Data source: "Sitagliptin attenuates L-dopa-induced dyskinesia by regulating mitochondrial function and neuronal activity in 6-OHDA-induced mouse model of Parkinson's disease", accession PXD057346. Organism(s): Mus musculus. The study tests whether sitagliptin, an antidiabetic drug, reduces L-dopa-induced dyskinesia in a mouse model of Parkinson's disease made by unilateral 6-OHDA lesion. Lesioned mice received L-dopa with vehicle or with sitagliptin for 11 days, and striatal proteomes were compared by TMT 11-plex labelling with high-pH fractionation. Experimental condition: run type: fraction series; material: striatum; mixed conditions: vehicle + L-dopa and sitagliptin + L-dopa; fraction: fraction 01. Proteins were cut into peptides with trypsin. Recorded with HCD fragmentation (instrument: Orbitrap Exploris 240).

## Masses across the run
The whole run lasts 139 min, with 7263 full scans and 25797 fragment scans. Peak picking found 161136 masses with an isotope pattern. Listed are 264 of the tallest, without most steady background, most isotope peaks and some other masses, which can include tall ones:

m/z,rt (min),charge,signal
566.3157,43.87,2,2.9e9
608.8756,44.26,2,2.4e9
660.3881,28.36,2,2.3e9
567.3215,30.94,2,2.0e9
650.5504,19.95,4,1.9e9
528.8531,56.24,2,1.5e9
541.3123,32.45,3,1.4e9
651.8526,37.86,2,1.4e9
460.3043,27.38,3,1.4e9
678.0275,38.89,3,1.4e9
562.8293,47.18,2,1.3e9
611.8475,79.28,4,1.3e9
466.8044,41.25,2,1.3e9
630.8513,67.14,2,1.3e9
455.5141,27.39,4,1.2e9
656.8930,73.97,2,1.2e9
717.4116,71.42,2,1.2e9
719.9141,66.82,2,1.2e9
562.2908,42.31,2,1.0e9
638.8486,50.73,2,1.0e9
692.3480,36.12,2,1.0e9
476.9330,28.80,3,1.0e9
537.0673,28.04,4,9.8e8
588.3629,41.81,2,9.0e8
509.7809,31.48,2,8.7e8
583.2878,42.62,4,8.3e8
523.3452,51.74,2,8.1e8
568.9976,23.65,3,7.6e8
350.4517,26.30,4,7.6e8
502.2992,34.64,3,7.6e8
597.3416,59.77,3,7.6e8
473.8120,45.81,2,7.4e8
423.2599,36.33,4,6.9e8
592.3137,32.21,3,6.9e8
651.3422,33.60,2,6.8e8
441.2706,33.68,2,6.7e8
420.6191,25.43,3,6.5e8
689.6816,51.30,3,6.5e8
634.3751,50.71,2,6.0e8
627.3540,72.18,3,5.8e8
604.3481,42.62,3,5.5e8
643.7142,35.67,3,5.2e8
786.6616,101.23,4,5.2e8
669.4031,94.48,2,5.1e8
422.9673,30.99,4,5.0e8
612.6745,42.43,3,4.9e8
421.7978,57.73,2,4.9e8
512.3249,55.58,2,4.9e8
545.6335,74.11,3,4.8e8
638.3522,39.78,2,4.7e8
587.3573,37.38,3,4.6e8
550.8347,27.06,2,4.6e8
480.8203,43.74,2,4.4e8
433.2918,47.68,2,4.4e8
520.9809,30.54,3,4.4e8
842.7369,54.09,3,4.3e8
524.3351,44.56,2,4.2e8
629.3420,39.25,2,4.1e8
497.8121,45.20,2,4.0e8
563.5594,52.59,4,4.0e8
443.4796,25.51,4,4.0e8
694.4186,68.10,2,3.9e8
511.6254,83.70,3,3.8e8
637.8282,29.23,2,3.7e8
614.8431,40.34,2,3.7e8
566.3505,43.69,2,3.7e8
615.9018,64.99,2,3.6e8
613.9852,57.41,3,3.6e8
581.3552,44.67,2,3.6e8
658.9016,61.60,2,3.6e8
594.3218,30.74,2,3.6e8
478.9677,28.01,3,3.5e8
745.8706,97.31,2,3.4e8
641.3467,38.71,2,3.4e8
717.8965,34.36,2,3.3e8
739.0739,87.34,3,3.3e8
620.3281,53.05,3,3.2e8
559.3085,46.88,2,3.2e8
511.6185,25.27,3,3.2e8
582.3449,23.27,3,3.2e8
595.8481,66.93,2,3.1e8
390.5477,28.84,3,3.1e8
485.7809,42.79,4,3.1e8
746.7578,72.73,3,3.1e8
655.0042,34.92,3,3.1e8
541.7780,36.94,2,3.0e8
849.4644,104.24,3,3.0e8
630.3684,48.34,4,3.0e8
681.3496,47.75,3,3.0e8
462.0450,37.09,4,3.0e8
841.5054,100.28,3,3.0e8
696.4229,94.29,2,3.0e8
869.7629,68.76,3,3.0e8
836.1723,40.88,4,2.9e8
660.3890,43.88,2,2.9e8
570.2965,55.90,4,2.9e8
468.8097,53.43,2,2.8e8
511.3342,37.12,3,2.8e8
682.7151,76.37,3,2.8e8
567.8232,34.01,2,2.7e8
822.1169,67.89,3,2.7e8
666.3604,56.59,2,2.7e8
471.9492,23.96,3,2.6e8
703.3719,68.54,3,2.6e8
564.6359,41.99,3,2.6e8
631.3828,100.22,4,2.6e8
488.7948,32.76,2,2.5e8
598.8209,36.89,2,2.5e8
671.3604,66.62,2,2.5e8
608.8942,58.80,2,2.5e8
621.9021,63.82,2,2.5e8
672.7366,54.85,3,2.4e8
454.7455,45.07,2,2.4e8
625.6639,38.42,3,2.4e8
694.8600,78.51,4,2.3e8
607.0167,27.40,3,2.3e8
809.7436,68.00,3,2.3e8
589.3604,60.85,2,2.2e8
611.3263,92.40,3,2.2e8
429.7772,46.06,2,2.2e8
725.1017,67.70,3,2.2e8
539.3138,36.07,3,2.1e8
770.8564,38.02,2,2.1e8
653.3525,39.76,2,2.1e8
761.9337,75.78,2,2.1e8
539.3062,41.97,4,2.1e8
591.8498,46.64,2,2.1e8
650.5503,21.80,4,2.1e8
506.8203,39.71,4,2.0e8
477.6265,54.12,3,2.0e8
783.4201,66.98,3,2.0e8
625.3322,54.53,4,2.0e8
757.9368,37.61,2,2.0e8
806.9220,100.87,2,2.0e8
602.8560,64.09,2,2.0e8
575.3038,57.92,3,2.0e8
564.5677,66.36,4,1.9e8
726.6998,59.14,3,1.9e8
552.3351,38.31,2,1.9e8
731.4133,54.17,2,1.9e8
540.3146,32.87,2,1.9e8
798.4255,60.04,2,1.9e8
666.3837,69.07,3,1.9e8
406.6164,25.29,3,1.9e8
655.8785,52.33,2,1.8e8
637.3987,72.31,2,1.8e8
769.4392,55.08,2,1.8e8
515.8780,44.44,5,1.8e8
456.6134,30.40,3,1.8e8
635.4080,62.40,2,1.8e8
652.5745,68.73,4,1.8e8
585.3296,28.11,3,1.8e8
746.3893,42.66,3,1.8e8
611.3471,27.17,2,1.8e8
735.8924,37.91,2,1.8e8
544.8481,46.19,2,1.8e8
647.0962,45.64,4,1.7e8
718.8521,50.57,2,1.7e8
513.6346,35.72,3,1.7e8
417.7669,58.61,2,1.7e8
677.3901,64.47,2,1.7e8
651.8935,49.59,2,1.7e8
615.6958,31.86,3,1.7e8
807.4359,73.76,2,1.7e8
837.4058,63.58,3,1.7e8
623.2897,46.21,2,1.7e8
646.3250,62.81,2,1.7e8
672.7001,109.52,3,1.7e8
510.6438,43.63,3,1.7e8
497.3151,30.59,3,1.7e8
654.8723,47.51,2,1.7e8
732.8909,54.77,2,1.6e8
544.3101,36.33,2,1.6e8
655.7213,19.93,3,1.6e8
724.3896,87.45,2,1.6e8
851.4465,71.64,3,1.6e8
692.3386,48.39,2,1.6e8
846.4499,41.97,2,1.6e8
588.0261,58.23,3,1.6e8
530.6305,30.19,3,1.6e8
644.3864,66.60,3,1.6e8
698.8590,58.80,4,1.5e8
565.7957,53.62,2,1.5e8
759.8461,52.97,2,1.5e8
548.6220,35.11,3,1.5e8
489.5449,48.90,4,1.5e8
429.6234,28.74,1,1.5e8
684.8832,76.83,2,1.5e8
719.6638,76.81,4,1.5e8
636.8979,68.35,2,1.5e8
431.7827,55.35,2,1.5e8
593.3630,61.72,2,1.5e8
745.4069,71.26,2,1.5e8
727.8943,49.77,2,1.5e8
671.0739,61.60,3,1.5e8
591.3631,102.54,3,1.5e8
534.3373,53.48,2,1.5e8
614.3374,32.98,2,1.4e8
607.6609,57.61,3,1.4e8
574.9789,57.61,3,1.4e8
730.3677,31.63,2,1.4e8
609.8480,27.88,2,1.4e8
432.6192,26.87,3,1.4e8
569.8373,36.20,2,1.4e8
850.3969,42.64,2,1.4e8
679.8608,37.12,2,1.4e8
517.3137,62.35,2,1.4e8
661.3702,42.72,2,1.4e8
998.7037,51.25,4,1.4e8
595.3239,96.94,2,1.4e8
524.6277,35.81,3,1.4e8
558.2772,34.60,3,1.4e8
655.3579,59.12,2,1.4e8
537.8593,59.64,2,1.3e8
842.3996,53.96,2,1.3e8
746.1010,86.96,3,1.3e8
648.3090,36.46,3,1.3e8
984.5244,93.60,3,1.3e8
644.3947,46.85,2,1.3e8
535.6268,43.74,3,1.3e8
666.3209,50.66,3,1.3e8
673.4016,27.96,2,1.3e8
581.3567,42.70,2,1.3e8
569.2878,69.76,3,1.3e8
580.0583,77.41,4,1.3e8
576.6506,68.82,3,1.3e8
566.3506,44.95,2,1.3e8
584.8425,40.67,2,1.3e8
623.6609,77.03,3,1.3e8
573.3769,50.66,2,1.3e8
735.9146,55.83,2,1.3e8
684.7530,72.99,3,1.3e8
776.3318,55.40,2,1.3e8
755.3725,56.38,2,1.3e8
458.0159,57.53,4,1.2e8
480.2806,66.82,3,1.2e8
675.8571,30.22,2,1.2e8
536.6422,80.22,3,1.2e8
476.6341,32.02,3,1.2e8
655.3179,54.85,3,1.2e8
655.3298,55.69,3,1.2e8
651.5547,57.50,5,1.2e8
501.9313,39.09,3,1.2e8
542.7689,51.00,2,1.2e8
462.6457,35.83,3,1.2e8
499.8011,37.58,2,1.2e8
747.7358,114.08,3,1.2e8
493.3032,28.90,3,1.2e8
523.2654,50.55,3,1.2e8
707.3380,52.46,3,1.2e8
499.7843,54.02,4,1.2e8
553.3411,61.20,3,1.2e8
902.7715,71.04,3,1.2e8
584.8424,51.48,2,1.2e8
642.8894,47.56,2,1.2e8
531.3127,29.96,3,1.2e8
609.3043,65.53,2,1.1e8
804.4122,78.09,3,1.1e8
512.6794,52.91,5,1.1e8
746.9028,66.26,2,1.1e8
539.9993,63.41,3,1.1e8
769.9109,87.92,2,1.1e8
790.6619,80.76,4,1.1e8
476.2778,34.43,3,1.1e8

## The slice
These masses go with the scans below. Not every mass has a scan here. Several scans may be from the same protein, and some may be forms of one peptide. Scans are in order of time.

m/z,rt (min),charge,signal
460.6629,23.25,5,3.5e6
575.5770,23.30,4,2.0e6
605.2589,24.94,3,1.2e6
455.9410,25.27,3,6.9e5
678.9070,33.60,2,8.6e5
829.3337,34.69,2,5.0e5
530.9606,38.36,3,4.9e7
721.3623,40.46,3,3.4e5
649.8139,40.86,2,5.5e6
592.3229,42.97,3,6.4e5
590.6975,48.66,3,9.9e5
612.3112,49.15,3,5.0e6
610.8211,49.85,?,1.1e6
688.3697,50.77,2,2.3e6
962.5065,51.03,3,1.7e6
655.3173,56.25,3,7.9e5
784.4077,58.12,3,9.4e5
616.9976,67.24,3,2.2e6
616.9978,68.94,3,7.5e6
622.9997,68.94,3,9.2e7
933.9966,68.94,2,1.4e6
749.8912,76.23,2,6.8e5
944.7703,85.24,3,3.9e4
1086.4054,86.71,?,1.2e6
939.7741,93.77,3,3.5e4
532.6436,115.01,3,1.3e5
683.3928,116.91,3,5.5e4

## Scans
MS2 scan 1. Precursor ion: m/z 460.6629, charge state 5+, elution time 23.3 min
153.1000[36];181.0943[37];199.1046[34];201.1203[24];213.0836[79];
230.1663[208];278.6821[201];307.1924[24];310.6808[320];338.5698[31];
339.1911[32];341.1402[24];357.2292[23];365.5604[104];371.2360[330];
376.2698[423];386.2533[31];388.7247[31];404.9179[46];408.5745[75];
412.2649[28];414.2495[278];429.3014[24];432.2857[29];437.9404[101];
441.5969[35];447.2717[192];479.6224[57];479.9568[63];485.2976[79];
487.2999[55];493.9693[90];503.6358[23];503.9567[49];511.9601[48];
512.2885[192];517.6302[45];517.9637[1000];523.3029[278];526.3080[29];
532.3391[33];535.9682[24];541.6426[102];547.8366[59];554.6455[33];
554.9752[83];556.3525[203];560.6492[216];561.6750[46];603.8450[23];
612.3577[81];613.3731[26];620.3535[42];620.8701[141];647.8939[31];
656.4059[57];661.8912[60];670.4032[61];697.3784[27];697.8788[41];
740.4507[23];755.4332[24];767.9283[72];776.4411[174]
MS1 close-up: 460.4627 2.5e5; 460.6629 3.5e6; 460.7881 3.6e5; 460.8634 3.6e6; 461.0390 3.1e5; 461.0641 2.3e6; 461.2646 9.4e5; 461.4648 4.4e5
Assignment: (tmt)-RK(tmt)RPDEVPDAGPM(ox)K(tmt), confident, 99%
From: a variant or close relative of Neuroplastin (Nptn, P97300)
Fragment matches:
  213.0836 internal-PD
  230.1663 tag ion
  278.6821 y3-CH4SO^2
  307.1924 y4-CH4SO^2
  310.6808 y3^2
  339.1911 y4^2
  341.1402 internal-PDAG
  371.2360 b5^3
  376.2698 y1
  414.2495 b6^3
  447.2717 b7^3
  479.6224 b8^3
  479.9568 b8^3 iso1
  517.9637 b9^3
  523.3029 y2
  541.6426 b10^3
  547.8366 b5-NH3^2
  556.3525 b5^2
  560.6492 b11^3
  612.3577 b6-NH3^2
  613.3731 y4-CH4SO
  620.3535 y3
  620.8701 b6^2
  661.8912 b7-NH3^2
  670.4032 b7^2
  767.9283 b9-NH3^2
  776.4411 b9^2

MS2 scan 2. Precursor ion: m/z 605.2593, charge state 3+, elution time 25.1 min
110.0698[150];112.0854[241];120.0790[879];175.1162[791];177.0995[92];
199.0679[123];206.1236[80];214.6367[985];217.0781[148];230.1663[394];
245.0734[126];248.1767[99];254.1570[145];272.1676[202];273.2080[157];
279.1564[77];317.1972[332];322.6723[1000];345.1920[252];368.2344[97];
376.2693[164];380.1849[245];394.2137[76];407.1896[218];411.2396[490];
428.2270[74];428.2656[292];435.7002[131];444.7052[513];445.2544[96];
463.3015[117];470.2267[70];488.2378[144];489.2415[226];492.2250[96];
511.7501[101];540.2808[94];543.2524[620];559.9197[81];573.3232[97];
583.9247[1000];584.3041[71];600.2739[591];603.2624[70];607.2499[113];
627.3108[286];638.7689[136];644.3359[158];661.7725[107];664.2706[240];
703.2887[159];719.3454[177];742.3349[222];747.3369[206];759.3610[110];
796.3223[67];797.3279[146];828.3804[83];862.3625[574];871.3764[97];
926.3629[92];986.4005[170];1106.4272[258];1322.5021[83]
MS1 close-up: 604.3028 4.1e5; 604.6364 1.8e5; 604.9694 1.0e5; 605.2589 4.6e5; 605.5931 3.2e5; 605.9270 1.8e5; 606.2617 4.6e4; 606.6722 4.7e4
Assignment: (tmt)-DM(ox)DGFDEDSEPRR, confident, 99%
From: 45 kDa calcium-binding protein (Sdf4, Q61112)
Fragment matches:
  112.0854 R-NH3 immonium
  120.0790 F immonium
  175.1162 y1
  199.0679 internal-SE-H2O
  206.1236 y3-NH3^2
  214.6367 y3^2
  217.0781 internal-SE
  230.1663 tag ion
  245.0734 internal-DE
  254.1570 internal-PR
  279.1564 y4^2
  317.1972 a1
  322.6723 y5^2
  345.1920 b1
  380.1849 y6^2
  411.2396 y3-NH3
  428.2270 b2-CH4SO
  428.2656 y3
  435.7002 y7-H2O^2
  444.7052 y7^2
  470.2267 internal-SEPR
  492.2250 b2
  540.2808 y4-NH3
  543.2524 b3-CH4SO
  583.9247 precursor-CH4SO^3
  600.2739 b4-CH4SO
  607.2499 b3
  627.3108 y5-NH3
  644.3359 y5
  661.7725 y11^2
  664.2706 b4
  742.3349 y6-NH3
  747.3369 b5-CH4SO
  759.3610 y6
  862.3625 b6-CH4SO
  871.3764 y7-NH3
  926.3629 b6
  986.4005 y8-NH3
  1106.4272 b8-CH4SO
  1322.5021 b10-CH4SO

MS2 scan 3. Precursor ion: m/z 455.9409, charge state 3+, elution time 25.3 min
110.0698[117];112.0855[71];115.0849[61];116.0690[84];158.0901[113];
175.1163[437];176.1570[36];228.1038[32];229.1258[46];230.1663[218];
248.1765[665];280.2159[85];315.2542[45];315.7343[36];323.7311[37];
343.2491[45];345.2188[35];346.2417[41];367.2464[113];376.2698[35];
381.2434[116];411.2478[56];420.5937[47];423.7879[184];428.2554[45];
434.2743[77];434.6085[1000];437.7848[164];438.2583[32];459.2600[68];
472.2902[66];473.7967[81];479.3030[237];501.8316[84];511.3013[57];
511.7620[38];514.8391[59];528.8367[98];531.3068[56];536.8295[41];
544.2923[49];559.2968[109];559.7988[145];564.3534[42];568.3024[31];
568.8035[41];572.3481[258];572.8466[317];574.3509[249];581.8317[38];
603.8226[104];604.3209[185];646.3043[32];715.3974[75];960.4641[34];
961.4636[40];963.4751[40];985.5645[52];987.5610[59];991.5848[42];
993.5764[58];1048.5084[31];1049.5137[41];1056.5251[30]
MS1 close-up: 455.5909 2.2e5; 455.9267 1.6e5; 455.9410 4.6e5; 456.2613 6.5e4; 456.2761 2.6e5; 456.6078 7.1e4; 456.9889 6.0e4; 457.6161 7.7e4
Assignment: (tmt)-K(tmt)SSLM(ox)VAR, tentative, 45%
From: A-kinase anchor protein 8-like (Akap8l, Q9R0L7), if the peptide is right
Fragment matches:
  112.0855 R-NH3 immonium
  158.0901 y1-NH3
  175.1163 y1
  229.1258 y2-NH3
  230.1663 tag ion
  345.2188 y3
  381.2434 b3^2
  428.2554 y4-CH4SO
  434.6085 precursor-CH4SO^3
  437.7848 b4^2
  511.3013 b5^2
  715.3974 y7-CH4SO

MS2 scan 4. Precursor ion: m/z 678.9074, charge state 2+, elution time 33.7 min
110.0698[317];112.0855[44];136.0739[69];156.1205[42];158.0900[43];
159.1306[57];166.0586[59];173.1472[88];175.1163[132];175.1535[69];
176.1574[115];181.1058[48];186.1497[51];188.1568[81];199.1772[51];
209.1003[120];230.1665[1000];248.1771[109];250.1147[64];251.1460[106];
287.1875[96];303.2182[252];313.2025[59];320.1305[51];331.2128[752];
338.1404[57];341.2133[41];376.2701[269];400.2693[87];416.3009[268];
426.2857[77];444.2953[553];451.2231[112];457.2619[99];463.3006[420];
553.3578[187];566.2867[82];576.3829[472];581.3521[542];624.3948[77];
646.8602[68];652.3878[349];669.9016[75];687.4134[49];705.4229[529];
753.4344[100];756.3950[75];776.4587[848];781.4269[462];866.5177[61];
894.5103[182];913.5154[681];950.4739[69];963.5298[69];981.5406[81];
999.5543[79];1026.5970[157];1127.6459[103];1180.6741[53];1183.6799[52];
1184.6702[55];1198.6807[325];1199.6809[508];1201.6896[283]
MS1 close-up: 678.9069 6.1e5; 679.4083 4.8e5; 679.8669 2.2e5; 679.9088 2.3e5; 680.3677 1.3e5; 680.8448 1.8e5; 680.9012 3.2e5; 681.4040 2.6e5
Assignment: (tmt)-TIHAELSK(tmt), confident, 99%
From: Peptidyl-prolyl cis-trans isomerase FKBP8 (Fkbp8, O35465)
Fragment matches:
  110.0698 H immonium
  181.1058 internal-HA-CO
  209.1003 internal-HA
  230.1665 tag ion
  251.1460 internal-IH
  303.2182 a1
  320.1305 internal-HAE-H2O
  331.2128 b1
  338.1404 internal-HAE
  376.2701 y1
  416.3009 a2
  426.2857 b2-H2O
  444.2953 b2
  451.2231 internal-IHAE
  457.2619 y6^2
  463.3006 y2
  553.3578 a3
  576.3829 y3
  581.3521 b3
  624.3948 a4
  652.3878 b4
  669.9016 precursor-H2O^2
  687.4134 y4-H2O
  705.4229 y4
  753.4344 a5
  776.4587 y5
  781.4269 b5
  866.5177 a6
  894.5103 b6
  913.5154 y6
  963.5298 b7-H2O
  981.5406 b7
  1026.5970 y7

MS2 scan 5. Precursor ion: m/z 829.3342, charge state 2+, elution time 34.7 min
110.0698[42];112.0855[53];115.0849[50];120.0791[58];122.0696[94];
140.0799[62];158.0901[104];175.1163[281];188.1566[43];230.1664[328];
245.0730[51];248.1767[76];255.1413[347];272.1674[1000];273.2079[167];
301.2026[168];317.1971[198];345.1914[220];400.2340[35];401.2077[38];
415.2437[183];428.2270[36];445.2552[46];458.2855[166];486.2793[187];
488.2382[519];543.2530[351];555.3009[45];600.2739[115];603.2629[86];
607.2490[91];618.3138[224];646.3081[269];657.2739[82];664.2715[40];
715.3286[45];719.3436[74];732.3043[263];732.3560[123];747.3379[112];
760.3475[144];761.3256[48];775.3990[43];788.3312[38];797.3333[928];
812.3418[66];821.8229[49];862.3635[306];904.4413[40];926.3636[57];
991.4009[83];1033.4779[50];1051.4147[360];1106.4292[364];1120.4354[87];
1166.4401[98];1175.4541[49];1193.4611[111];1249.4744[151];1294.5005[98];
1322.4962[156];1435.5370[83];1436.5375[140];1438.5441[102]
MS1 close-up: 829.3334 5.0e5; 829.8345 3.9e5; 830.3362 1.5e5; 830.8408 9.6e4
Relative to scan 2, this peptide measures about 156.10 Da lighter. Recurring here: that scan's b1, b3, b4, b6 and y1. Moved by the same mass: scan 2's y3 to 272.1674 (y2 here), y5 to 488.2382 (y4 here), y6 to 603.2629 (y5 here).
Assignment: (tmt)-DM(ox)DGFDEDSEPR, confident, 99%
From: 45 kDa calcium-binding protein (Sdf4, Q61112)
Fragment matches:
  112.0855 R-NH3 immonium
  120.0791 F immonium
  158.0901 y1-NH3
  175.1163 y1
  230.1664 tag ion
  255.1413 y2-NH3
  272.1674 y2
  317.1971 a1
  345.1914 b1
  401.2077 y3
  428.2270 b2-CH4SO
  488.2382 y4
  543.2530 b3-CH4SO
  600.2739 b4-CH4SO
  603.2629 y5
  607.2490 b3
  664.2715 b4
  732.3043 y6
  747.3379 b5-CH4SO
  797.3333 precursor-CH4SO^2
  862.3635 b6-CH4SO
  926.3636 b6
  991.4009 b7-CH4SO
  1051.4147 y9
  1106.4292 b8-CH4SO
  1166.4401 y10
  1193.4611 b9-CH4SO
  1249.4744 y11-CH4SO
  1322.4962 b10-CH4SO

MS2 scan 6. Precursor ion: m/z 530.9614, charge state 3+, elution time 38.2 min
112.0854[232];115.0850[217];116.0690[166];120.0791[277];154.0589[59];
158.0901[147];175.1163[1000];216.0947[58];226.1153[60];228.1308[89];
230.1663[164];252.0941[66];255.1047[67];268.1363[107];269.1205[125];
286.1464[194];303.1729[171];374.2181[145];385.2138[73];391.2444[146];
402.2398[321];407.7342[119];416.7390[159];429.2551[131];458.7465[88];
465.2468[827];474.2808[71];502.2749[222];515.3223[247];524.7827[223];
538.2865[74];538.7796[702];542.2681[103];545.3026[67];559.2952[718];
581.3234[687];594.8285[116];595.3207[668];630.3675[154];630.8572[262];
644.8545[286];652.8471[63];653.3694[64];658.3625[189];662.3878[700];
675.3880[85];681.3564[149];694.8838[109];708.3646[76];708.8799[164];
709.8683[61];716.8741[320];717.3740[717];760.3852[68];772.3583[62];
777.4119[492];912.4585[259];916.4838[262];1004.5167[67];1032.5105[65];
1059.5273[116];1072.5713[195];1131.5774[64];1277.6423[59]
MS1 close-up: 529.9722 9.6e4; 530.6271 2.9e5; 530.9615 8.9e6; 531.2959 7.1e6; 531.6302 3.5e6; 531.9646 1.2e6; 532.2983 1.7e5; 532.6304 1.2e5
Assignment: (tmt)-GSQGVRDFIVQR, confident, 99%
From: NADH dehydrogenase [ubiquinone] 1 alpha subcomplex subunit 2 (Ndufa2, Q9CQ75)
Fragment matches:
  112.0854 R-NH3 immonium
  120.0791 F immonium
  158.0901 y1-NH3
  175.1163 y1
  216.0947 internal-SQ
  228.1308 internal-VQ
  230.1663 tag ion
  286.1464 y2-NH3
  303.1729 y2
  374.2181 b2
  385.2138 y3-NH3
  402.2398 y3
  407.7342 b6^2
  458.7465 y7-NH3^2
  465.2468 b7^2
  474.2808 a3
  502.2749 b3
  515.3223 y4
  538.7796 b8^2
  542.2681 b4-NH3
  545.3026 y9^2
  559.2952 b4
  595.3207 b9^2
  630.3675 a5
  644.8545 b10^2
  652.8471 y11^2
  658.3625 b5
  662.3878 y5
  708.8799 b11^2
  760.3852 y6-NH3
  777.4119 y6
  912.4585 b7-NH3
  916.4838 y7-NH3
  1059.5273 b8-NH3
  1072.5713 y9-NH3

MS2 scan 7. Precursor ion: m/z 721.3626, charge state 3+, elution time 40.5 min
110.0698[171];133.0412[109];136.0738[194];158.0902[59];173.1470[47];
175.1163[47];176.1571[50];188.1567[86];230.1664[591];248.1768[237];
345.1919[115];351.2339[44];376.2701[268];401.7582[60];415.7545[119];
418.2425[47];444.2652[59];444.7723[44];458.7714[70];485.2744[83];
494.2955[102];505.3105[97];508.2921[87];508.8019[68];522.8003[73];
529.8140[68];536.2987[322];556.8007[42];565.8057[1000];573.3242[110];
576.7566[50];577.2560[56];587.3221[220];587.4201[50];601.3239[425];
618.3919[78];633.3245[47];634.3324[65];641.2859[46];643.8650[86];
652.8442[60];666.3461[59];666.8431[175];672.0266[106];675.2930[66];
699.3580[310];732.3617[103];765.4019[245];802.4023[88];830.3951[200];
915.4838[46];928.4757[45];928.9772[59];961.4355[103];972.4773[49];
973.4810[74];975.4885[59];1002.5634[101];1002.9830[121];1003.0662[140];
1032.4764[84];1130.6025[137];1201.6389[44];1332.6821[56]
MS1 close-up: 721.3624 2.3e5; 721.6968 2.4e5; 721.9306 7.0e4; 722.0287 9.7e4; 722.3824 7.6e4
Assignment: (tmt)-K(tmt)NEGQDAMMYC(cam)K(tmt), confident, 99%
From: Neuroplastin (Nptn, P97300)
Fragment matches:
  133.0412 C(cam) immonium
  136.0738 Y immonium
  230.1664 tag ion
  351.2339 b2^2
  376.2701 y1
  415.7545 b3^2
  444.2652 b4^2
  508.2921 b5^2
  536.2987 y2
  556.8007 b6-H2O^2
  565.8057 b6^2
  587.4201 b1
  601.3239 b7^2
  666.8431 b8^2
  699.3580 y3
  732.3617 b9^2
  830.3951 y4
  961.4355 y5
  1032.4764 y6
  1130.6025 b6
  1201.6389 b7
  1332.6821 b8

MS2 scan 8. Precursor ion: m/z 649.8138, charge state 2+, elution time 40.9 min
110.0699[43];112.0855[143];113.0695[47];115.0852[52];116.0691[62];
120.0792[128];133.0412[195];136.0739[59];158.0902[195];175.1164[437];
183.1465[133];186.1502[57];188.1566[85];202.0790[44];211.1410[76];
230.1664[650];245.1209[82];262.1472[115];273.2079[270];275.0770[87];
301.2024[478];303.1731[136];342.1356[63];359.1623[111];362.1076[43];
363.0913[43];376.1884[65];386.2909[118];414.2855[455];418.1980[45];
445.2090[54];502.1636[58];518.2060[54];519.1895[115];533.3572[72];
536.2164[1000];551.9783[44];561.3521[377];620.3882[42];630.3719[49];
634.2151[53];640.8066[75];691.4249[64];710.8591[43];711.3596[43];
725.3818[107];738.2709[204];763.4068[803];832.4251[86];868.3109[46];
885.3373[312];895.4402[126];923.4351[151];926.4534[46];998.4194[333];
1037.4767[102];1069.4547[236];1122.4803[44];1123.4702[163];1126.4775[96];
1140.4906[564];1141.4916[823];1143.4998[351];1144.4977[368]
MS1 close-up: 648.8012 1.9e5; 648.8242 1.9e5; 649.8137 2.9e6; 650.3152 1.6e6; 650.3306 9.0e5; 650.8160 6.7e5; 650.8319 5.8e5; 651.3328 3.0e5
Assignment: (tmt)-ALFSDC(cam)NSR, confident, 99%
From: Solute carrier organic anion transporter family member 1C1 (Slco1c1, Q9ERB5)
Fragment matches:
  112.0855 R-NH3 immonium
  120.0792 F immonium
  133.0412 C(cam) immonium
  158.0902 y1-NH3
  175.1164 y1
  202.0790 internal-NS
  230.1664 tag ion
  245.1209 y2-NH3
  262.1472 y2
  273.2079 a1
  275.0770 internal-C(cam)N
  301.2024 b1
  359.1623 y3-NH3
  362.1076 internal-C(cam)NS
  363.0913 internal-SDC(cam)
  376.1884 y3
  386.2909 a2
  414.2855 b2
  518.2060 y4-H2O
  519.1895 y4-NH3
  533.3572 a3
  536.2164 y4
  561.3521 b3
  630.3719 b4-H2O
  634.2151 y5-NH3
  640.8066 precursor-H2O^2
  738.2709 y6
  763.4068 b5
  868.3109 y7-NH3
  885.3373 y7
  895.4402 a6
  923.4351 b6
  998.4194 y8
  1037.4767 b7

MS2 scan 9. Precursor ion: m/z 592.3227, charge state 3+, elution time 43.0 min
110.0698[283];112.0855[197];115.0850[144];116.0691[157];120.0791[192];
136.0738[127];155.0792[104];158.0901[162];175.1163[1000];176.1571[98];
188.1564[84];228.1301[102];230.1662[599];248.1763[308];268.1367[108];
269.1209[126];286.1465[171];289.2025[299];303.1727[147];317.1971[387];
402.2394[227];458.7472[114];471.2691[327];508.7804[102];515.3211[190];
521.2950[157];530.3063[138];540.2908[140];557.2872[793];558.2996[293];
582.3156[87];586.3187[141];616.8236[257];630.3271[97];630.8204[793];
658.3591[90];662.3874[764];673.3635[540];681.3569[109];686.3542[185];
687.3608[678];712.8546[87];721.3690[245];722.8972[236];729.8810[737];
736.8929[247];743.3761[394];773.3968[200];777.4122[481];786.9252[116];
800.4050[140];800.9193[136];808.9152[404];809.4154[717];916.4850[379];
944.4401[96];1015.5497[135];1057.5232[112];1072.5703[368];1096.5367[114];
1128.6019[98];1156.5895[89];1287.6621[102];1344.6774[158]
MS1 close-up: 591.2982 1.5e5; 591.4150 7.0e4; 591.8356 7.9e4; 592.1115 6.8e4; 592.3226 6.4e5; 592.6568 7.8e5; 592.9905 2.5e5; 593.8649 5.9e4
Against scan 6, this peptide measures about 184.08 Da heavier. Recurring here: scan 6's y1, y2, y3, y4, y5 and y6. Moved by the same mass, divided by the ion's charge: scan 6's b2 to 558.2996 (b4 here), b3 to 686.3542 (b5 here), b4 to 743.3761 (b6 here), b7^2 to 557.2872 (b9^2 here), b8^2 to 630.8204 (b10^2 here).
Assignment: (tmt)-SPGSQGVRDFIVQR, confident, 99%
From: NADH dehydrogenase [ubiquinone] 1 alpha subcomplex subunit 2 (Ndufa2, Q9CQ75)
Fragment matches:
  112.0855 R-NH3 immonium
  120.0791 F immonium
  155.0792 internal-PG
  158.0901 y1-NH3
  175.1163 y1
  228.1301 internal-VQ
  230.1662 tag ion
  286.1465 y2-NH3
  289.2025 a1
  303.1727 y2
  317.1971 b1
  402.2394 y3
  458.7472 y7-NH3^2
  471.2691 b3
  515.3211 y4
  530.3063 a4
  540.2908 b4-H2O
  557.2872 b9^2
  558.2996 b4
  586.3187 precursor-H2O^3
  630.8204 b10^2
  658.3591 a5
  662.3874 y5
  681.3569 y12^2
  686.3542 b5
  687.3608 b11^2
  721.3690 y13-NH3^2
  729.8810 y13^2
  736.8929 b12^2
  743.3761 b6
  777.4122 y6
  800.9193 b13^2
  916.4850 y7-NH3
  1015.5497 y8-NH3
  1072.5703 y9-NH3
  1096.5367 b9-NH3
  1287.6621 y11-NH3
  1344.6774 y12-NH3

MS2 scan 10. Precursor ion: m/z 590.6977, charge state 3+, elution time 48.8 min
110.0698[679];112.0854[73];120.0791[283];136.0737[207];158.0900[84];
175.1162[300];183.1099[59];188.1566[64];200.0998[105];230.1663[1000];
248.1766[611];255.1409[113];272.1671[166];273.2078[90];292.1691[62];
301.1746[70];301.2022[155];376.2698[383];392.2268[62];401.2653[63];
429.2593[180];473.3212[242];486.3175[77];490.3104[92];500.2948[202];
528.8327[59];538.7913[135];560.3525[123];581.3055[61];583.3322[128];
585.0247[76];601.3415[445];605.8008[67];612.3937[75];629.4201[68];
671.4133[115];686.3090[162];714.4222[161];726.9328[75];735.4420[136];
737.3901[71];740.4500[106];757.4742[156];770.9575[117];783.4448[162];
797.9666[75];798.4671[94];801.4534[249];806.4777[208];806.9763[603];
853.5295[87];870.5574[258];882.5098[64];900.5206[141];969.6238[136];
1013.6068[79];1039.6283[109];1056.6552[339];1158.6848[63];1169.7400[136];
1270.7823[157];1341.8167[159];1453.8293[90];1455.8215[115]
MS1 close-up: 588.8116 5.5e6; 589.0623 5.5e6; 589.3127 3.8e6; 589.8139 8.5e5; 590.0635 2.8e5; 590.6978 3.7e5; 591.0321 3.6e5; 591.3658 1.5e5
Assignment: (tmt)-AQATISVLQK(tmt)PR, confident, 99%
From: Neuroplastin (Nptn, P97300)
Fragment matches:
  112.0854 R-NH3 immonium
  158.0900 y1-NH3
  175.1162 y1
  200.0998 internal-QA
  230.1663 tag ion
  255.1409 y2-NH3
  272.1671 y2
  273.2078 a1
  301.2022 b1
  401.2653 a2
  429.2593 b2
  486.3175 internal-QK(tmt)
  500.2948 b3
  528.8327 y7^2
  583.3322 b4-H2O
  585.0247 precursor-NH3^3
  601.3415 b4
  612.3937 y3-NH3
  629.4201 y3
  671.4133 y10^2
  714.4222 b5
  726.9328 y11-NH3^2
  735.4420 y11^2
  740.4500 y4-NH3
  757.4742 y4
  783.4448 b6-H2O
  801.4534 b6
  853.5295 y5-NH3
  870.5574 y5
  882.5098 b7-H2O
  900.5206 b7
  969.6238 y6
  1013.6068 b8
  1039.6283 y7-NH3
  1056.6552 y7
  1169.7400 y8
  1270.7823 y9
  1341.8167 y10

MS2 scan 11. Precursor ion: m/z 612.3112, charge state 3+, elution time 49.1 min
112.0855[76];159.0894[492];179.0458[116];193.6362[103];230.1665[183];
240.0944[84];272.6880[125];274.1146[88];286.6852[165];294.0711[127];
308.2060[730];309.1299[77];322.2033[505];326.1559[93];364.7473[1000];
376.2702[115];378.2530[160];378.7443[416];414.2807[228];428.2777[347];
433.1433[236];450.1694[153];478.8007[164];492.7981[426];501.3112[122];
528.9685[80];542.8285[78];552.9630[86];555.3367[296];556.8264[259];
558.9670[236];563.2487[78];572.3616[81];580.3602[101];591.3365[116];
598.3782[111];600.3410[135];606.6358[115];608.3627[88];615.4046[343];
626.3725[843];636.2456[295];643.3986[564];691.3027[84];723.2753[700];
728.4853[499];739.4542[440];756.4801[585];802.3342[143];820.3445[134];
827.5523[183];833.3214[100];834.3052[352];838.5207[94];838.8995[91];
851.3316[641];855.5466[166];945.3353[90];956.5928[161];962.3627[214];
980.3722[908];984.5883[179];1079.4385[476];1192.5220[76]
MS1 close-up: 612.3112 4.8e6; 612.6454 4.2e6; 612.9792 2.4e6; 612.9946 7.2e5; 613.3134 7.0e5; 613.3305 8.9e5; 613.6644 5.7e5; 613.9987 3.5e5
Assignment: (tmt)-RVSAIVEQSWRDC(cam), confident, 99%
From: Ubiquitin-conjugating enzyme E2 A (Ube2a, Q9Z255)
Fragment matches:
  112.0855 R-NH3 immonium
  159.0894 W immonium
  179.0458 y1
  193.6362 b1^2
  230.1665 tag ion
  274.1146 internal-SW
  286.6852 b3^2
  294.0711 y2
  322.2033 b4^2
  378.7443 b5^2
  428.2777 b6^2
  433.1433 y3-NH3
  450.1694 y3
  492.7981 b7^2
  555.3367 b3-NH3
  556.8264 b8^2
  572.3616 b3
  591.3365 b9-H2O^2
  600.3410 b9^2
  606.6358 precursor-NH3^3
  615.4046 a4
  626.3725 b4-NH3
  636.2456 y4
  643.3986 b4
  723.2753 y5
  728.4853 a5
  739.4542 b5-NH3
  756.4801 b5
  827.5523 a6
  833.3214 y6-H2O
  834.3052 y6-NH3
  838.5207 b6-NH3
  851.3316 y6
  855.5466 b6
  956.5928 a7
  962.3627 y7-H2O
  980.3722 y7
  984.5883 b7
  1079.4385 y8
  1192.5220 y9

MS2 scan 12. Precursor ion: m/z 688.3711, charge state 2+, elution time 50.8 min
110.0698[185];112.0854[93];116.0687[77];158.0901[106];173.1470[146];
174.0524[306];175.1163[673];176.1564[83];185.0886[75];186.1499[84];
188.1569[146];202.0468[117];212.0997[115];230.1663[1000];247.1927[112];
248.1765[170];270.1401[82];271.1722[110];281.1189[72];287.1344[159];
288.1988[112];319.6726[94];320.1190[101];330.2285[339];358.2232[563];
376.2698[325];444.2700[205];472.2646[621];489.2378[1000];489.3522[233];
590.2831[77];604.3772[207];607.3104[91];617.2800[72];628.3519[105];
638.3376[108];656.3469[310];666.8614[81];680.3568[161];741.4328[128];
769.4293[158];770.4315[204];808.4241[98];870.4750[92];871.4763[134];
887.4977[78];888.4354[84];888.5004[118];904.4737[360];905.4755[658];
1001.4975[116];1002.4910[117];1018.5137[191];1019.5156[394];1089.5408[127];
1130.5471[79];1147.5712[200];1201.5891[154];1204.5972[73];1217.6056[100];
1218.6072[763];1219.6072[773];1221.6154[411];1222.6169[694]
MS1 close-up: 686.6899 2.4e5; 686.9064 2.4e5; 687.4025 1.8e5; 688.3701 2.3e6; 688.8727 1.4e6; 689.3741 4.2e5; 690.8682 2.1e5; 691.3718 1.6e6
Assignment: (tmt)-QNPSITW(diox)IR, fairly confident, 90%
From: Neuroplastin (Nptn, P97300)
Fragment matches:
  112.0854 R-NH3 immonium
  158.0901 y1-NH3
  175.1163 y1
  230.1663 tag ion
  271.1722 y2-NH3
  288.1988 y2
  330.2285 a1
  358.2232 b1
  444.2700 a2
  472.2646 b2
  489.2378 y3-NH3
  590.2831 y4-NH3
  607.3104 y4
  617.2800 internal-PSITW(diox)
  628.3519 a4
  638.3376 b4-H2O
  656.3469 b4
  741.4328 a5
  769.4293 b5
  870.4750 b6
  904.4737 y7
  1001.4975 y8-NH3
  1018.5137 y8

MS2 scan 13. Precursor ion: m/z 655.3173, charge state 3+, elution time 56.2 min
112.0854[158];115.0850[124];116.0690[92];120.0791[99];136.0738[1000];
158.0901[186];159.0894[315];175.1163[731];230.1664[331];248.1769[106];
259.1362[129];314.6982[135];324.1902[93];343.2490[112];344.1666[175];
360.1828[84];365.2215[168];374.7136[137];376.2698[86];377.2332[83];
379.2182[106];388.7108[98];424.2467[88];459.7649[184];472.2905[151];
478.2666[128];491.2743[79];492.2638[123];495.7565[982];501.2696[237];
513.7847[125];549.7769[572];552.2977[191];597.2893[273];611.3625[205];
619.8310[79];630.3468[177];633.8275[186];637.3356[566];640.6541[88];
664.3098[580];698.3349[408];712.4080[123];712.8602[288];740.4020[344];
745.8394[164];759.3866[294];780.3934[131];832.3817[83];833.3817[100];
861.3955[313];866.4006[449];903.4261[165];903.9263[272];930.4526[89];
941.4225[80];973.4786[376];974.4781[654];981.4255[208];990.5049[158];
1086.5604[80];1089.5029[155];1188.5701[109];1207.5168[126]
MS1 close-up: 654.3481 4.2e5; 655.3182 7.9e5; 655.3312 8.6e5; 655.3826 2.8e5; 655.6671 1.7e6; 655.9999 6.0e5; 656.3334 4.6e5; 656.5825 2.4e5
Assignment: (tmt)-IEREPEDNDYLWR, confident, 99%
From: Anion exchange protein (Slc4a4, E9Q8N8)
Fragment matches:
  112.0854 R-NH3 immonium
  136.0738 Y immonium
  158.0901 y1-NH3
  159.0894 W immonium
  175.1163 y1
  230.1664 tag ion
  314.6982 b3^2
  343.2490 b1
  344.1666 y2-NH3
  379.2182 b4^2
  472.2905 b2
  492.2638 b6^2
  549.7769 b7^2
  611.3625 b3-NH3
  637.3356 y4
  664.3098 b9^2
  740.4020 b4-NH3
  745.8394 b10^2
  866.4006 y6
  981.4255 y7
  1207.5168 y9

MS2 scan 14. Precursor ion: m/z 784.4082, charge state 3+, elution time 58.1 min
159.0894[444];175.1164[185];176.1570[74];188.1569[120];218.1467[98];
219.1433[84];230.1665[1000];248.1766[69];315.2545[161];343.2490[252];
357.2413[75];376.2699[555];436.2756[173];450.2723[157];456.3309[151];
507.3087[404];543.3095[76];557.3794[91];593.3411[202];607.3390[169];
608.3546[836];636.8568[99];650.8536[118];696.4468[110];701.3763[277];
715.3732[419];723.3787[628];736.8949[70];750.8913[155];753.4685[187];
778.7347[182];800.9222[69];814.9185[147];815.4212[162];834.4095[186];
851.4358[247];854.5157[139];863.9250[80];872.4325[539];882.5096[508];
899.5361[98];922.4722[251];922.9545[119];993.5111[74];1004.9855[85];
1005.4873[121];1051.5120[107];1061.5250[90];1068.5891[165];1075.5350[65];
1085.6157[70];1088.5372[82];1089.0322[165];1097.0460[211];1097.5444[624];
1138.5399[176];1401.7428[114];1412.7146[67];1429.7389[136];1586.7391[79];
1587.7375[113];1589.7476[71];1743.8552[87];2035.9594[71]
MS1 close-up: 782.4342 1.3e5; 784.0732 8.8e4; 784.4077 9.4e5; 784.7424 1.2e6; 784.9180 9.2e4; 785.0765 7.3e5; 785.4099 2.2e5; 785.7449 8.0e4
Assignment: (tmt)-LITRGEWQSEAQDTMK(tmt), confident, 99%
From: Gamma-aminobutyric acid type B receptor subunit 1 (Gabbr1, Q9WV18)
Fragment matches:
  159.0894 W immonium
  230.1665 tag ion
  315.2545 a1
  343.2490 b1
  357.2413 b4^2
  376.2699 y1
  450.2723 b6^2
  456.3309 b2
  507.3087 y2
  543.3095 b7^2
  557.3794 b3
  607.3390 b8^2
  608.3546 y3
  650.8536 b9^2
  696.4468 b4-NH3
  715.3732 b10^2
  723.3787 y4
  750.8913 b11^2
  753.4685 b5-NH3
  778.7347 precursor-NH3^3
  814.9185 b12^2
  815.4212 b12^2 iso1
  834.4095 y5-NH3
  851.4358 y5
  863.9250 b13-NH3^2
  872.4325 b13^2
  882.5096 b6-NH3
  899.5361 b6
  922.4722 y6
  922.9545 b14^2
  1004.9855 y15^2
  1005.4873 y15^2 iso1
  1051.5120 y7
  1068.5891 b7-NH3
  1085.6157 b7
  1138.5399 y8
  1401.7428 a10
  1412.7146 b10-NH3
  1429.7389 b10
  1743.8552 b13

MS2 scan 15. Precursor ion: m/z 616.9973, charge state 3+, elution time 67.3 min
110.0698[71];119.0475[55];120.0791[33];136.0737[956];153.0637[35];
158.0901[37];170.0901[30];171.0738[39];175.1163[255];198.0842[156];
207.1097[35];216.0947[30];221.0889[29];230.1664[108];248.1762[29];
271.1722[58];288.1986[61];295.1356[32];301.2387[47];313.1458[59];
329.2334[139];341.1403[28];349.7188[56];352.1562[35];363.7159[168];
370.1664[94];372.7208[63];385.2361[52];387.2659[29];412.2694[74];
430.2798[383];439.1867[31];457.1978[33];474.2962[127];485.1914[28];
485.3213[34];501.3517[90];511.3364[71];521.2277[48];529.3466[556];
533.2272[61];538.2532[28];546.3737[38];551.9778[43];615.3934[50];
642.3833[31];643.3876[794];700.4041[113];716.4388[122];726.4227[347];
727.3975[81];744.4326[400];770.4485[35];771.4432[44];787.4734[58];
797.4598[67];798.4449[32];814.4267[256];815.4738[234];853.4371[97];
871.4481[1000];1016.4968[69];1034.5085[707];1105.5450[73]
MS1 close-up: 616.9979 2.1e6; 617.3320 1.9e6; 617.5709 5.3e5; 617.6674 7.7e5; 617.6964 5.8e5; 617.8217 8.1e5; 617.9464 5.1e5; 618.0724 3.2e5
Assignment: (tmt)-VTVNTAYGSN(-nh3)GVSVLR, leaning, 70%
From: Neuroplastin (Nptn, P97300), if the peptide is right
Fragment matches:
  136.0737 Y immonium
  158.0901 y1-NH3
  175.1163 y1
  198.0842 internal-NT-H2O
  216.0947 internal-NT
  221.0889 internal-YG
  230.1664 tag ion
  271.1722 y2-NH3
  288.1986 y2
  301.2387 a1
  329.2334 b1
  341.1403 internal-SN(-nh3)GV
  387.2659 y3
  412.2694 b2-H2O
  430.2798 b2
  474.2962 y4
  501.3517 a3
  511.3364 b3-H2O
  529.3466 b3
  615.3934 a4
  643.3876 b4
  716.4388 a5
  726.4227 b5-H2O
  727.3975 y7
  744.4326 b5
  787.4734 a6
  797.4598 b6-H2O
  798.4449 b6-NH3
  814.4267 y8
  815.4738 b6
  853.4371 y9-H2O
  871.4481 y9
  1016.4968 y10-H2O
  1034.5085 y10
  1105.5450 y11

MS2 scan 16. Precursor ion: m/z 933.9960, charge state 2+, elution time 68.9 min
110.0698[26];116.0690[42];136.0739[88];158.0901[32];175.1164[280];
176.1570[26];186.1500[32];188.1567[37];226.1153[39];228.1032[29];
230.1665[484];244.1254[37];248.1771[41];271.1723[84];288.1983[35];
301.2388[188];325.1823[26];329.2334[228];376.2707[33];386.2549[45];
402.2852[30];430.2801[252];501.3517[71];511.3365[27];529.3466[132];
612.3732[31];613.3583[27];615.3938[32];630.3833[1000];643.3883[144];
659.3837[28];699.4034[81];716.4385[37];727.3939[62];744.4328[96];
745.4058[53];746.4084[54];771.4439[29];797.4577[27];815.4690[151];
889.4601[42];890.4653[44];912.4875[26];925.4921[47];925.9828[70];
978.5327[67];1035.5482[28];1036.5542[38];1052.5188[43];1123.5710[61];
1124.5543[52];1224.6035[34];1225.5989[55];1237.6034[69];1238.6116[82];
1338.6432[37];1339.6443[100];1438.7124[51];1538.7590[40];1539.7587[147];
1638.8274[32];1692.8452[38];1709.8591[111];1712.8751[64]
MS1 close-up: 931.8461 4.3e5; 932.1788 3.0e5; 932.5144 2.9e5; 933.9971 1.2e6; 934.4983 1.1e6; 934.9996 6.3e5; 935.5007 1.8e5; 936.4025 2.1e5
Assignment: (tmt)-VTVNTAYGSN(deam)GVSVLR, confident, 99%
From: Neuroplastin (Nptn, P97300)
Fragment matches:
  136.0739 Y immonium
  158.0901 y1-NH3
  175.1164 y1
  226.1153 internal-GVS-H2O
  230.1665 tag ion
  244.1254 internal-GVS
  271.1723 y2-NH3
  288.1983 y2
  301.2388 a1
  329.2334 b1
  402.2852 a2
  430.2801 b2
  501.3517 a3
  511.3365 b3-H2O
  529.3466 b3
  612.3732 y6-H2O
  613.3583 y6-NH3
  615.3938 a4
  630.3833 y6
  643.3883 b4
  716.4385 a5
  744.4328 b5
  745.4058 y7
  797.4577 b6-H2O
  815.4690 b6
  889.4601 y9
  890.4653 y9 iso1
  978.5327 b7
  1035.5482 b8
  1052.5188 y10
  1224.6035 y12
  1237.6034 b10
  1238.6116 b10 iso1
  1338.6432 y13
  1538.7590 y15

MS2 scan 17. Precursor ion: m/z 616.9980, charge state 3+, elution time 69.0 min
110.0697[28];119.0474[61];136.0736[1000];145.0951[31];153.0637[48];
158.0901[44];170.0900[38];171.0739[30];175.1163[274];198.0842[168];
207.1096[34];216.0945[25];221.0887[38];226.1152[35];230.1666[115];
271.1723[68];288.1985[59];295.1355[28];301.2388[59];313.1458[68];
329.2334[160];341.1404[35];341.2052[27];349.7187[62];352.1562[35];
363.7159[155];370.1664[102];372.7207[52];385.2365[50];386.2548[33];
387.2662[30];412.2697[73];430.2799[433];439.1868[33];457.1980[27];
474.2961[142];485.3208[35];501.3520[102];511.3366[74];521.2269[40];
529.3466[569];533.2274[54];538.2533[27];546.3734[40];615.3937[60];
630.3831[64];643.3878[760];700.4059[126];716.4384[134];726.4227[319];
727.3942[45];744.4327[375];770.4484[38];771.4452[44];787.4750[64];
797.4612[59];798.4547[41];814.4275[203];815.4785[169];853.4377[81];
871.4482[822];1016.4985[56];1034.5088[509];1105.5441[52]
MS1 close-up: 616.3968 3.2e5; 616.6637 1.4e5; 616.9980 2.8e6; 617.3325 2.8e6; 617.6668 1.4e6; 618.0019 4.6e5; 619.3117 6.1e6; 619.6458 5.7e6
Assignment: no peptide assigned

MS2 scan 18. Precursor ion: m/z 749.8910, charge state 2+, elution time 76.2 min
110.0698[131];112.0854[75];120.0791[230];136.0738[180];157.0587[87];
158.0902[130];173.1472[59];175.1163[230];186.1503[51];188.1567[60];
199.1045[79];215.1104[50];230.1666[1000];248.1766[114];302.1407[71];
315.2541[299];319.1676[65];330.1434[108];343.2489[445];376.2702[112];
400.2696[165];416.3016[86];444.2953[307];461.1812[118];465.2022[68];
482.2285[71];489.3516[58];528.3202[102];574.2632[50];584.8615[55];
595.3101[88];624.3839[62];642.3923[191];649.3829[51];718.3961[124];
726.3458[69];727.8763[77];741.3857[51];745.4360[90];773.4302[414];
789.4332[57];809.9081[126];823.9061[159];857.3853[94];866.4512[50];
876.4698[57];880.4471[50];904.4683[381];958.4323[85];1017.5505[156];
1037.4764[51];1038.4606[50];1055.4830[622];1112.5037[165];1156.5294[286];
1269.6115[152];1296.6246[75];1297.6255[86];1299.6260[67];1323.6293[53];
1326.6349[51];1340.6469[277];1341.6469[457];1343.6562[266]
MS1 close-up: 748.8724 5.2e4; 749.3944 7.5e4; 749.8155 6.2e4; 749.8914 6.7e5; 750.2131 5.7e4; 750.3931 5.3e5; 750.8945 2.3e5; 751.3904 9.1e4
Assignment: (tmt)-LTPTMMLYSGR, confident, 99%
From: Branched-chain alpha-ketoacid dehydrogenase kinase (Bckdk, O55028)
Fragment matches:
  112.0854 R-NH3 immonium
  136.0738 Y immonium
  158.0902 y1-NH3
  175.1163 y1
  199.1045 internal-TP
  215.1104 y2-NH3
  230.1666 tag ion
  302.1407 y3-NH3
  315.2541 a1
  319.1676 y3
  330.1434 internal-PTM
  343.2489 b1
  416.3016 a2
  444.2953 b2
  461.1812 internal-PTMM
  465.2022 y4-NH3
  482.2285 y4
  574.2632 internal-PTMML
  595.3101 y5
  624.3839 b4-H2O
  642.3923 b4
  726.3458 y6
  745.4360 a5
  773.4302 b5
  857.3853 y7
  876.4698 a6
  904.4683 b6
  958.4323 y8
  1017.5505 b7
  1037.4764 y9-H2O
  1038.4606 y9-NH3
  1055.4830 y9
  1156.5294 y10

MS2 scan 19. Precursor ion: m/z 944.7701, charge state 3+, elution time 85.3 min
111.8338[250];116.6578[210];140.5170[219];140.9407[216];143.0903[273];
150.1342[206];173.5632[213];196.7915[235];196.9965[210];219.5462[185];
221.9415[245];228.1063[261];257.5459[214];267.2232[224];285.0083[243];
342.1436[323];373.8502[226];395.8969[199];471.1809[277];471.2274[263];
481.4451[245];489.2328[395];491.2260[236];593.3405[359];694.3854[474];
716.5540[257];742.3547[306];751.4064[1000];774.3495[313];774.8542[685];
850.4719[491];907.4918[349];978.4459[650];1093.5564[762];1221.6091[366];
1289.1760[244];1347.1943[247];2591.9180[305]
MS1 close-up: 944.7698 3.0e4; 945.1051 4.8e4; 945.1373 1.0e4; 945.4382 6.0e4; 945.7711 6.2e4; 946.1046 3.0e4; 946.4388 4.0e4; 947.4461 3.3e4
Assignment: (tmt)-YSITGVGADQPPM(ox)EVFNIDSM(ox)SGR, fairly confident, 90%
From: Cadherin-4 (Cdh4, P39038)
Fragment matches:
  342.1436 internal-PPM(ox)
  471.1809 internal-PPM(ox)E
  489.2328 y5-CH4SO
  593.3405 b3
  694.3854 b4
  751.4064 b5
  850.4719 b6
  907.4918 b7
  978.4459 y9-CH4SO
  1093.5564 b9
  1221.6091 b10

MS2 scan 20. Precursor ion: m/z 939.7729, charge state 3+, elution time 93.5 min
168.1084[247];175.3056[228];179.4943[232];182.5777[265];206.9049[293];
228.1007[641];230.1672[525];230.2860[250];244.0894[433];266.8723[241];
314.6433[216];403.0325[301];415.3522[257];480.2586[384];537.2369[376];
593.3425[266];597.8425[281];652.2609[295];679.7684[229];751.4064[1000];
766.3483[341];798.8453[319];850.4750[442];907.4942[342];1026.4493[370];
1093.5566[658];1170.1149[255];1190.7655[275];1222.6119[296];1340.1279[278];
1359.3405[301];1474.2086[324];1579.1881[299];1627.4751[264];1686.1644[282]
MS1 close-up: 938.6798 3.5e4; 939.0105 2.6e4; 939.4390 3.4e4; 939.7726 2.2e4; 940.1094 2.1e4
Assignment: (tmt)-YSITGVGADQPPM(ox)EVFNIDSMSGR as its M+1 isotope, fairly confident, 85%
From: Cadherin-4 (Cdh4, P39038)
Fragment matches:
  230.1672 tag ion
  244.0894 internal-GAD
  480.2586 b2
  537.2369 y5
  593.3425 b3
  652.2609 y6
  751.4064 b5
  850.4750 b6
  907.4942 b7
  1026.4493 y9
  1093.5566 b9

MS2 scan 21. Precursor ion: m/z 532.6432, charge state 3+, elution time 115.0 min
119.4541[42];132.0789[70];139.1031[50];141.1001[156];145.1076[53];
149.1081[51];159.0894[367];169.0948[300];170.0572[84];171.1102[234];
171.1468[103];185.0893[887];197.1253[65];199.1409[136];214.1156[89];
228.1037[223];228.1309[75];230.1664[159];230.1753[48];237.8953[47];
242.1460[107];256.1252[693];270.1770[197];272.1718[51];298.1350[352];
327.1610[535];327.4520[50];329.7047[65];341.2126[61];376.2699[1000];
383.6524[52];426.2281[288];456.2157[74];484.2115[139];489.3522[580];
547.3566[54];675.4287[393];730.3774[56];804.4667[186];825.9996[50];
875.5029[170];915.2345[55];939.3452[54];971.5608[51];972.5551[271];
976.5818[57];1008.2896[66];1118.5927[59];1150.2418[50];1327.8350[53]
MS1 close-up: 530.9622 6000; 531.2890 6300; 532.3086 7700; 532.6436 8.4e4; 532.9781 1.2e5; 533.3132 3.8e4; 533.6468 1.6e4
Assignment: (ac)-AAAAVVVPAEWIK(tmt), confident, 99%
From: THO complex subunit 2 (Thoc2, B1AZI6)
Fragment matches:
  141.1001 internal-PA-CO
  159.0894 W immonium
  169.0948 internal-PA
  171.1102 internal-AV
  171.1468 internal-VV-CO
  185.0893 b2
  197.1253 internal-VP
  199.1409 internal-VV
  214.1156 internal-AAA
  228.1309 a3
  230.1664 tag ion
  242.1460 internal-AAV
  256.1252 b3
  270.1770 internal-AVV
  298.1350 internal-PAE
  327.1610 b4
  329.7047 y3-NH3^2
  341.2126 internal-AAVV
  376.2699 y1
  426.2281 b5
  484.2115 internal-PAEW
  489.3522 y2
  675.4287 y3
  804.4667 y4
  875.5029 y5
  972.5551 y6

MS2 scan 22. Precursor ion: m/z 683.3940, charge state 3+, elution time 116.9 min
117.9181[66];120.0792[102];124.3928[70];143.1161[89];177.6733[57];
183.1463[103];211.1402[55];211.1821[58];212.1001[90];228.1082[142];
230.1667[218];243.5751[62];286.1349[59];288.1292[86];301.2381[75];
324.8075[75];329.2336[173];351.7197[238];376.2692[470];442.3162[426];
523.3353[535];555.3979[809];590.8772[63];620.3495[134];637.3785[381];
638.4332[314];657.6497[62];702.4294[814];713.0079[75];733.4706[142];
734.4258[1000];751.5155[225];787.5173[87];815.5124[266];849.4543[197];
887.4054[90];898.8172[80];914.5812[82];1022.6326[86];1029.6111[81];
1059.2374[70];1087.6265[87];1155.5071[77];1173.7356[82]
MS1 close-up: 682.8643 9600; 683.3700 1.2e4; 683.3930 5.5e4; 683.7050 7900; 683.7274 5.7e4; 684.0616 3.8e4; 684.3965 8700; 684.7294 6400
Assignment: (tmt)-VLLM(ox)LVDGIDPNFK(tmt), confident, 99%
From: Histone-lysine N-methyltransferase EHMT1 (Ehmt1, Q5DW34)
Fragment matches:
  120.0792 F immonium
  212.1001 internal-PN
  230.1667 tag ion
  286.1349 internal-DGI
  301.2381 a1
  329.2336 b1
  376.2692 y1
  442.3162 b2
  523.3353 y2
  555.3979 b3
  620.3495 y3-NH3
  637.3785 y3
  638.4332 b4-CH4SO
  702.4294 b4
  734.4258 y4
  751.5155 b5-CH4SO
  787.5173 a5
  815.5124 b5
  849.4543 y5
  914.5812 b6
  1022.6326 b8-CH4SO
  1029.6111 b7

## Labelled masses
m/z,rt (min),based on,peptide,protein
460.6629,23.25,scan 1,(tmt)-RK(tmt)RPDEVPDAGPM(ox)K(tmt),a variant or close relative of Nptn
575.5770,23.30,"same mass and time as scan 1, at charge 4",(tmt)-RK(tmt)RPDEVPDAGPM(ox)K(tmt),a variant or close relative of Nptn
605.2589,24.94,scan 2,(tmt)-DM(ox)DGFDEDSEPRR,Sdf4
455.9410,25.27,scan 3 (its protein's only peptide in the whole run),(tmt)-K(tmt)SSLM(ox)VAR (only a guess),"Akap8l, if the peptide is right (rests on one peptide)"
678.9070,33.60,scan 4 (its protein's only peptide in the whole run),(tmt)-TIHAELSK(tmt),Fkbp8 (rests on one peptide)
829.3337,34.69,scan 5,(tmt)-DM(ox)DGFDEDSEPR,Sdf4
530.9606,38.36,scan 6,(tmt)-GSQGVRDFIVQR,Ndufa2
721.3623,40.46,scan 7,(tmt)-K(tmt)NEGQDAMMYC(cam)K(tmt),Nptn
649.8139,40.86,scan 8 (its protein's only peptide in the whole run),(tmt)-ALFSDC(cam)NSR,Slco1c1 (rests on one peptide)
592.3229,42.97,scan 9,(tmt)-SPGSQGVRDFIVQR,Ndufa2
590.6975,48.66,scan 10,(tmt)-AQATISVLQK(tmt)PR,Nptn
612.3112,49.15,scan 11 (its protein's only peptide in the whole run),(tmt)-RVSAIVEQSWRDC(cam),Ube2a (rests on one peptide)
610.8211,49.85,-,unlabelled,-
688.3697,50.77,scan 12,(tmt)-QNPSITW(diox)IR,Nptn
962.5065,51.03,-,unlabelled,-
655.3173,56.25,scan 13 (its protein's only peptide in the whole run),(tmt)-IEREPEDNDYLWR,Slc4a4 (rests on one peptide)
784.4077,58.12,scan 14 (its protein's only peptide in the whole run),(tmt)-LITRGEWQSEAQDTMK(tmt),Gabbr1 (rests on one peptide)
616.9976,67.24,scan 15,(tmt)-VTVNTAYGSN(-nh3)GVSVLR (uncertain),"Nptn, if the peptide is right"
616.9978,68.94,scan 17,unlabelled,-
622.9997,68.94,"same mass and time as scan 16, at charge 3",(tmt)-VTVNTAYGSN(deam)GVSVLR,Nptn
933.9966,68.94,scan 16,(tmt)-VTVNTAYGSN(deam)GVSVLR,Nptn
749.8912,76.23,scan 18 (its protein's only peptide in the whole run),(tmt)-LTPTMMLYSGR,Bckdk (rests on one peptide)
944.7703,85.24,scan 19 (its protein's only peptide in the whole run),(tmt)-YSITGVGADQPPM(ox)EVFNIDSM(ox)SGR,Cdh4 (rests on one peptide)
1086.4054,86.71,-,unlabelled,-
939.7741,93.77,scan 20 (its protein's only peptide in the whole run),(tmt)-YSITGVGADQPPM(ox)EVFNIDSMSGR as its M+1 isotope,Cdh4 (rests on one peptide)
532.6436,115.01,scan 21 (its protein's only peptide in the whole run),(ac)-AAAAVVVPAEWIK(tmt),Thoc2 (rests on one peptide)
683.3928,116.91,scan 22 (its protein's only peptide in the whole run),(tmt)-VLLM(ox)LVDGIDPNFK(tmt),Ehmt1 (rests on one peptide)

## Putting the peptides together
- Scans 1, 7, 10, 12 and 16: 5 peptides of Neuroplastin (Nptn, P97300) or of its close relatives. Scan 15 may belong here too.
- Scans 2 and 5: 2 peptides of 45 kDa calcium-binding protein (Sdf4, Q61112). These scans cover residues 85-97 of its 361 residues.
- Scans 6 and 9: 2 peptides of NADH dehydrogenase [ubiquinone] 1 alpha subcomplex subunit 2 (Ndufa2, Q9CQ75). These scans cover residues 27-40 of its 99 residues.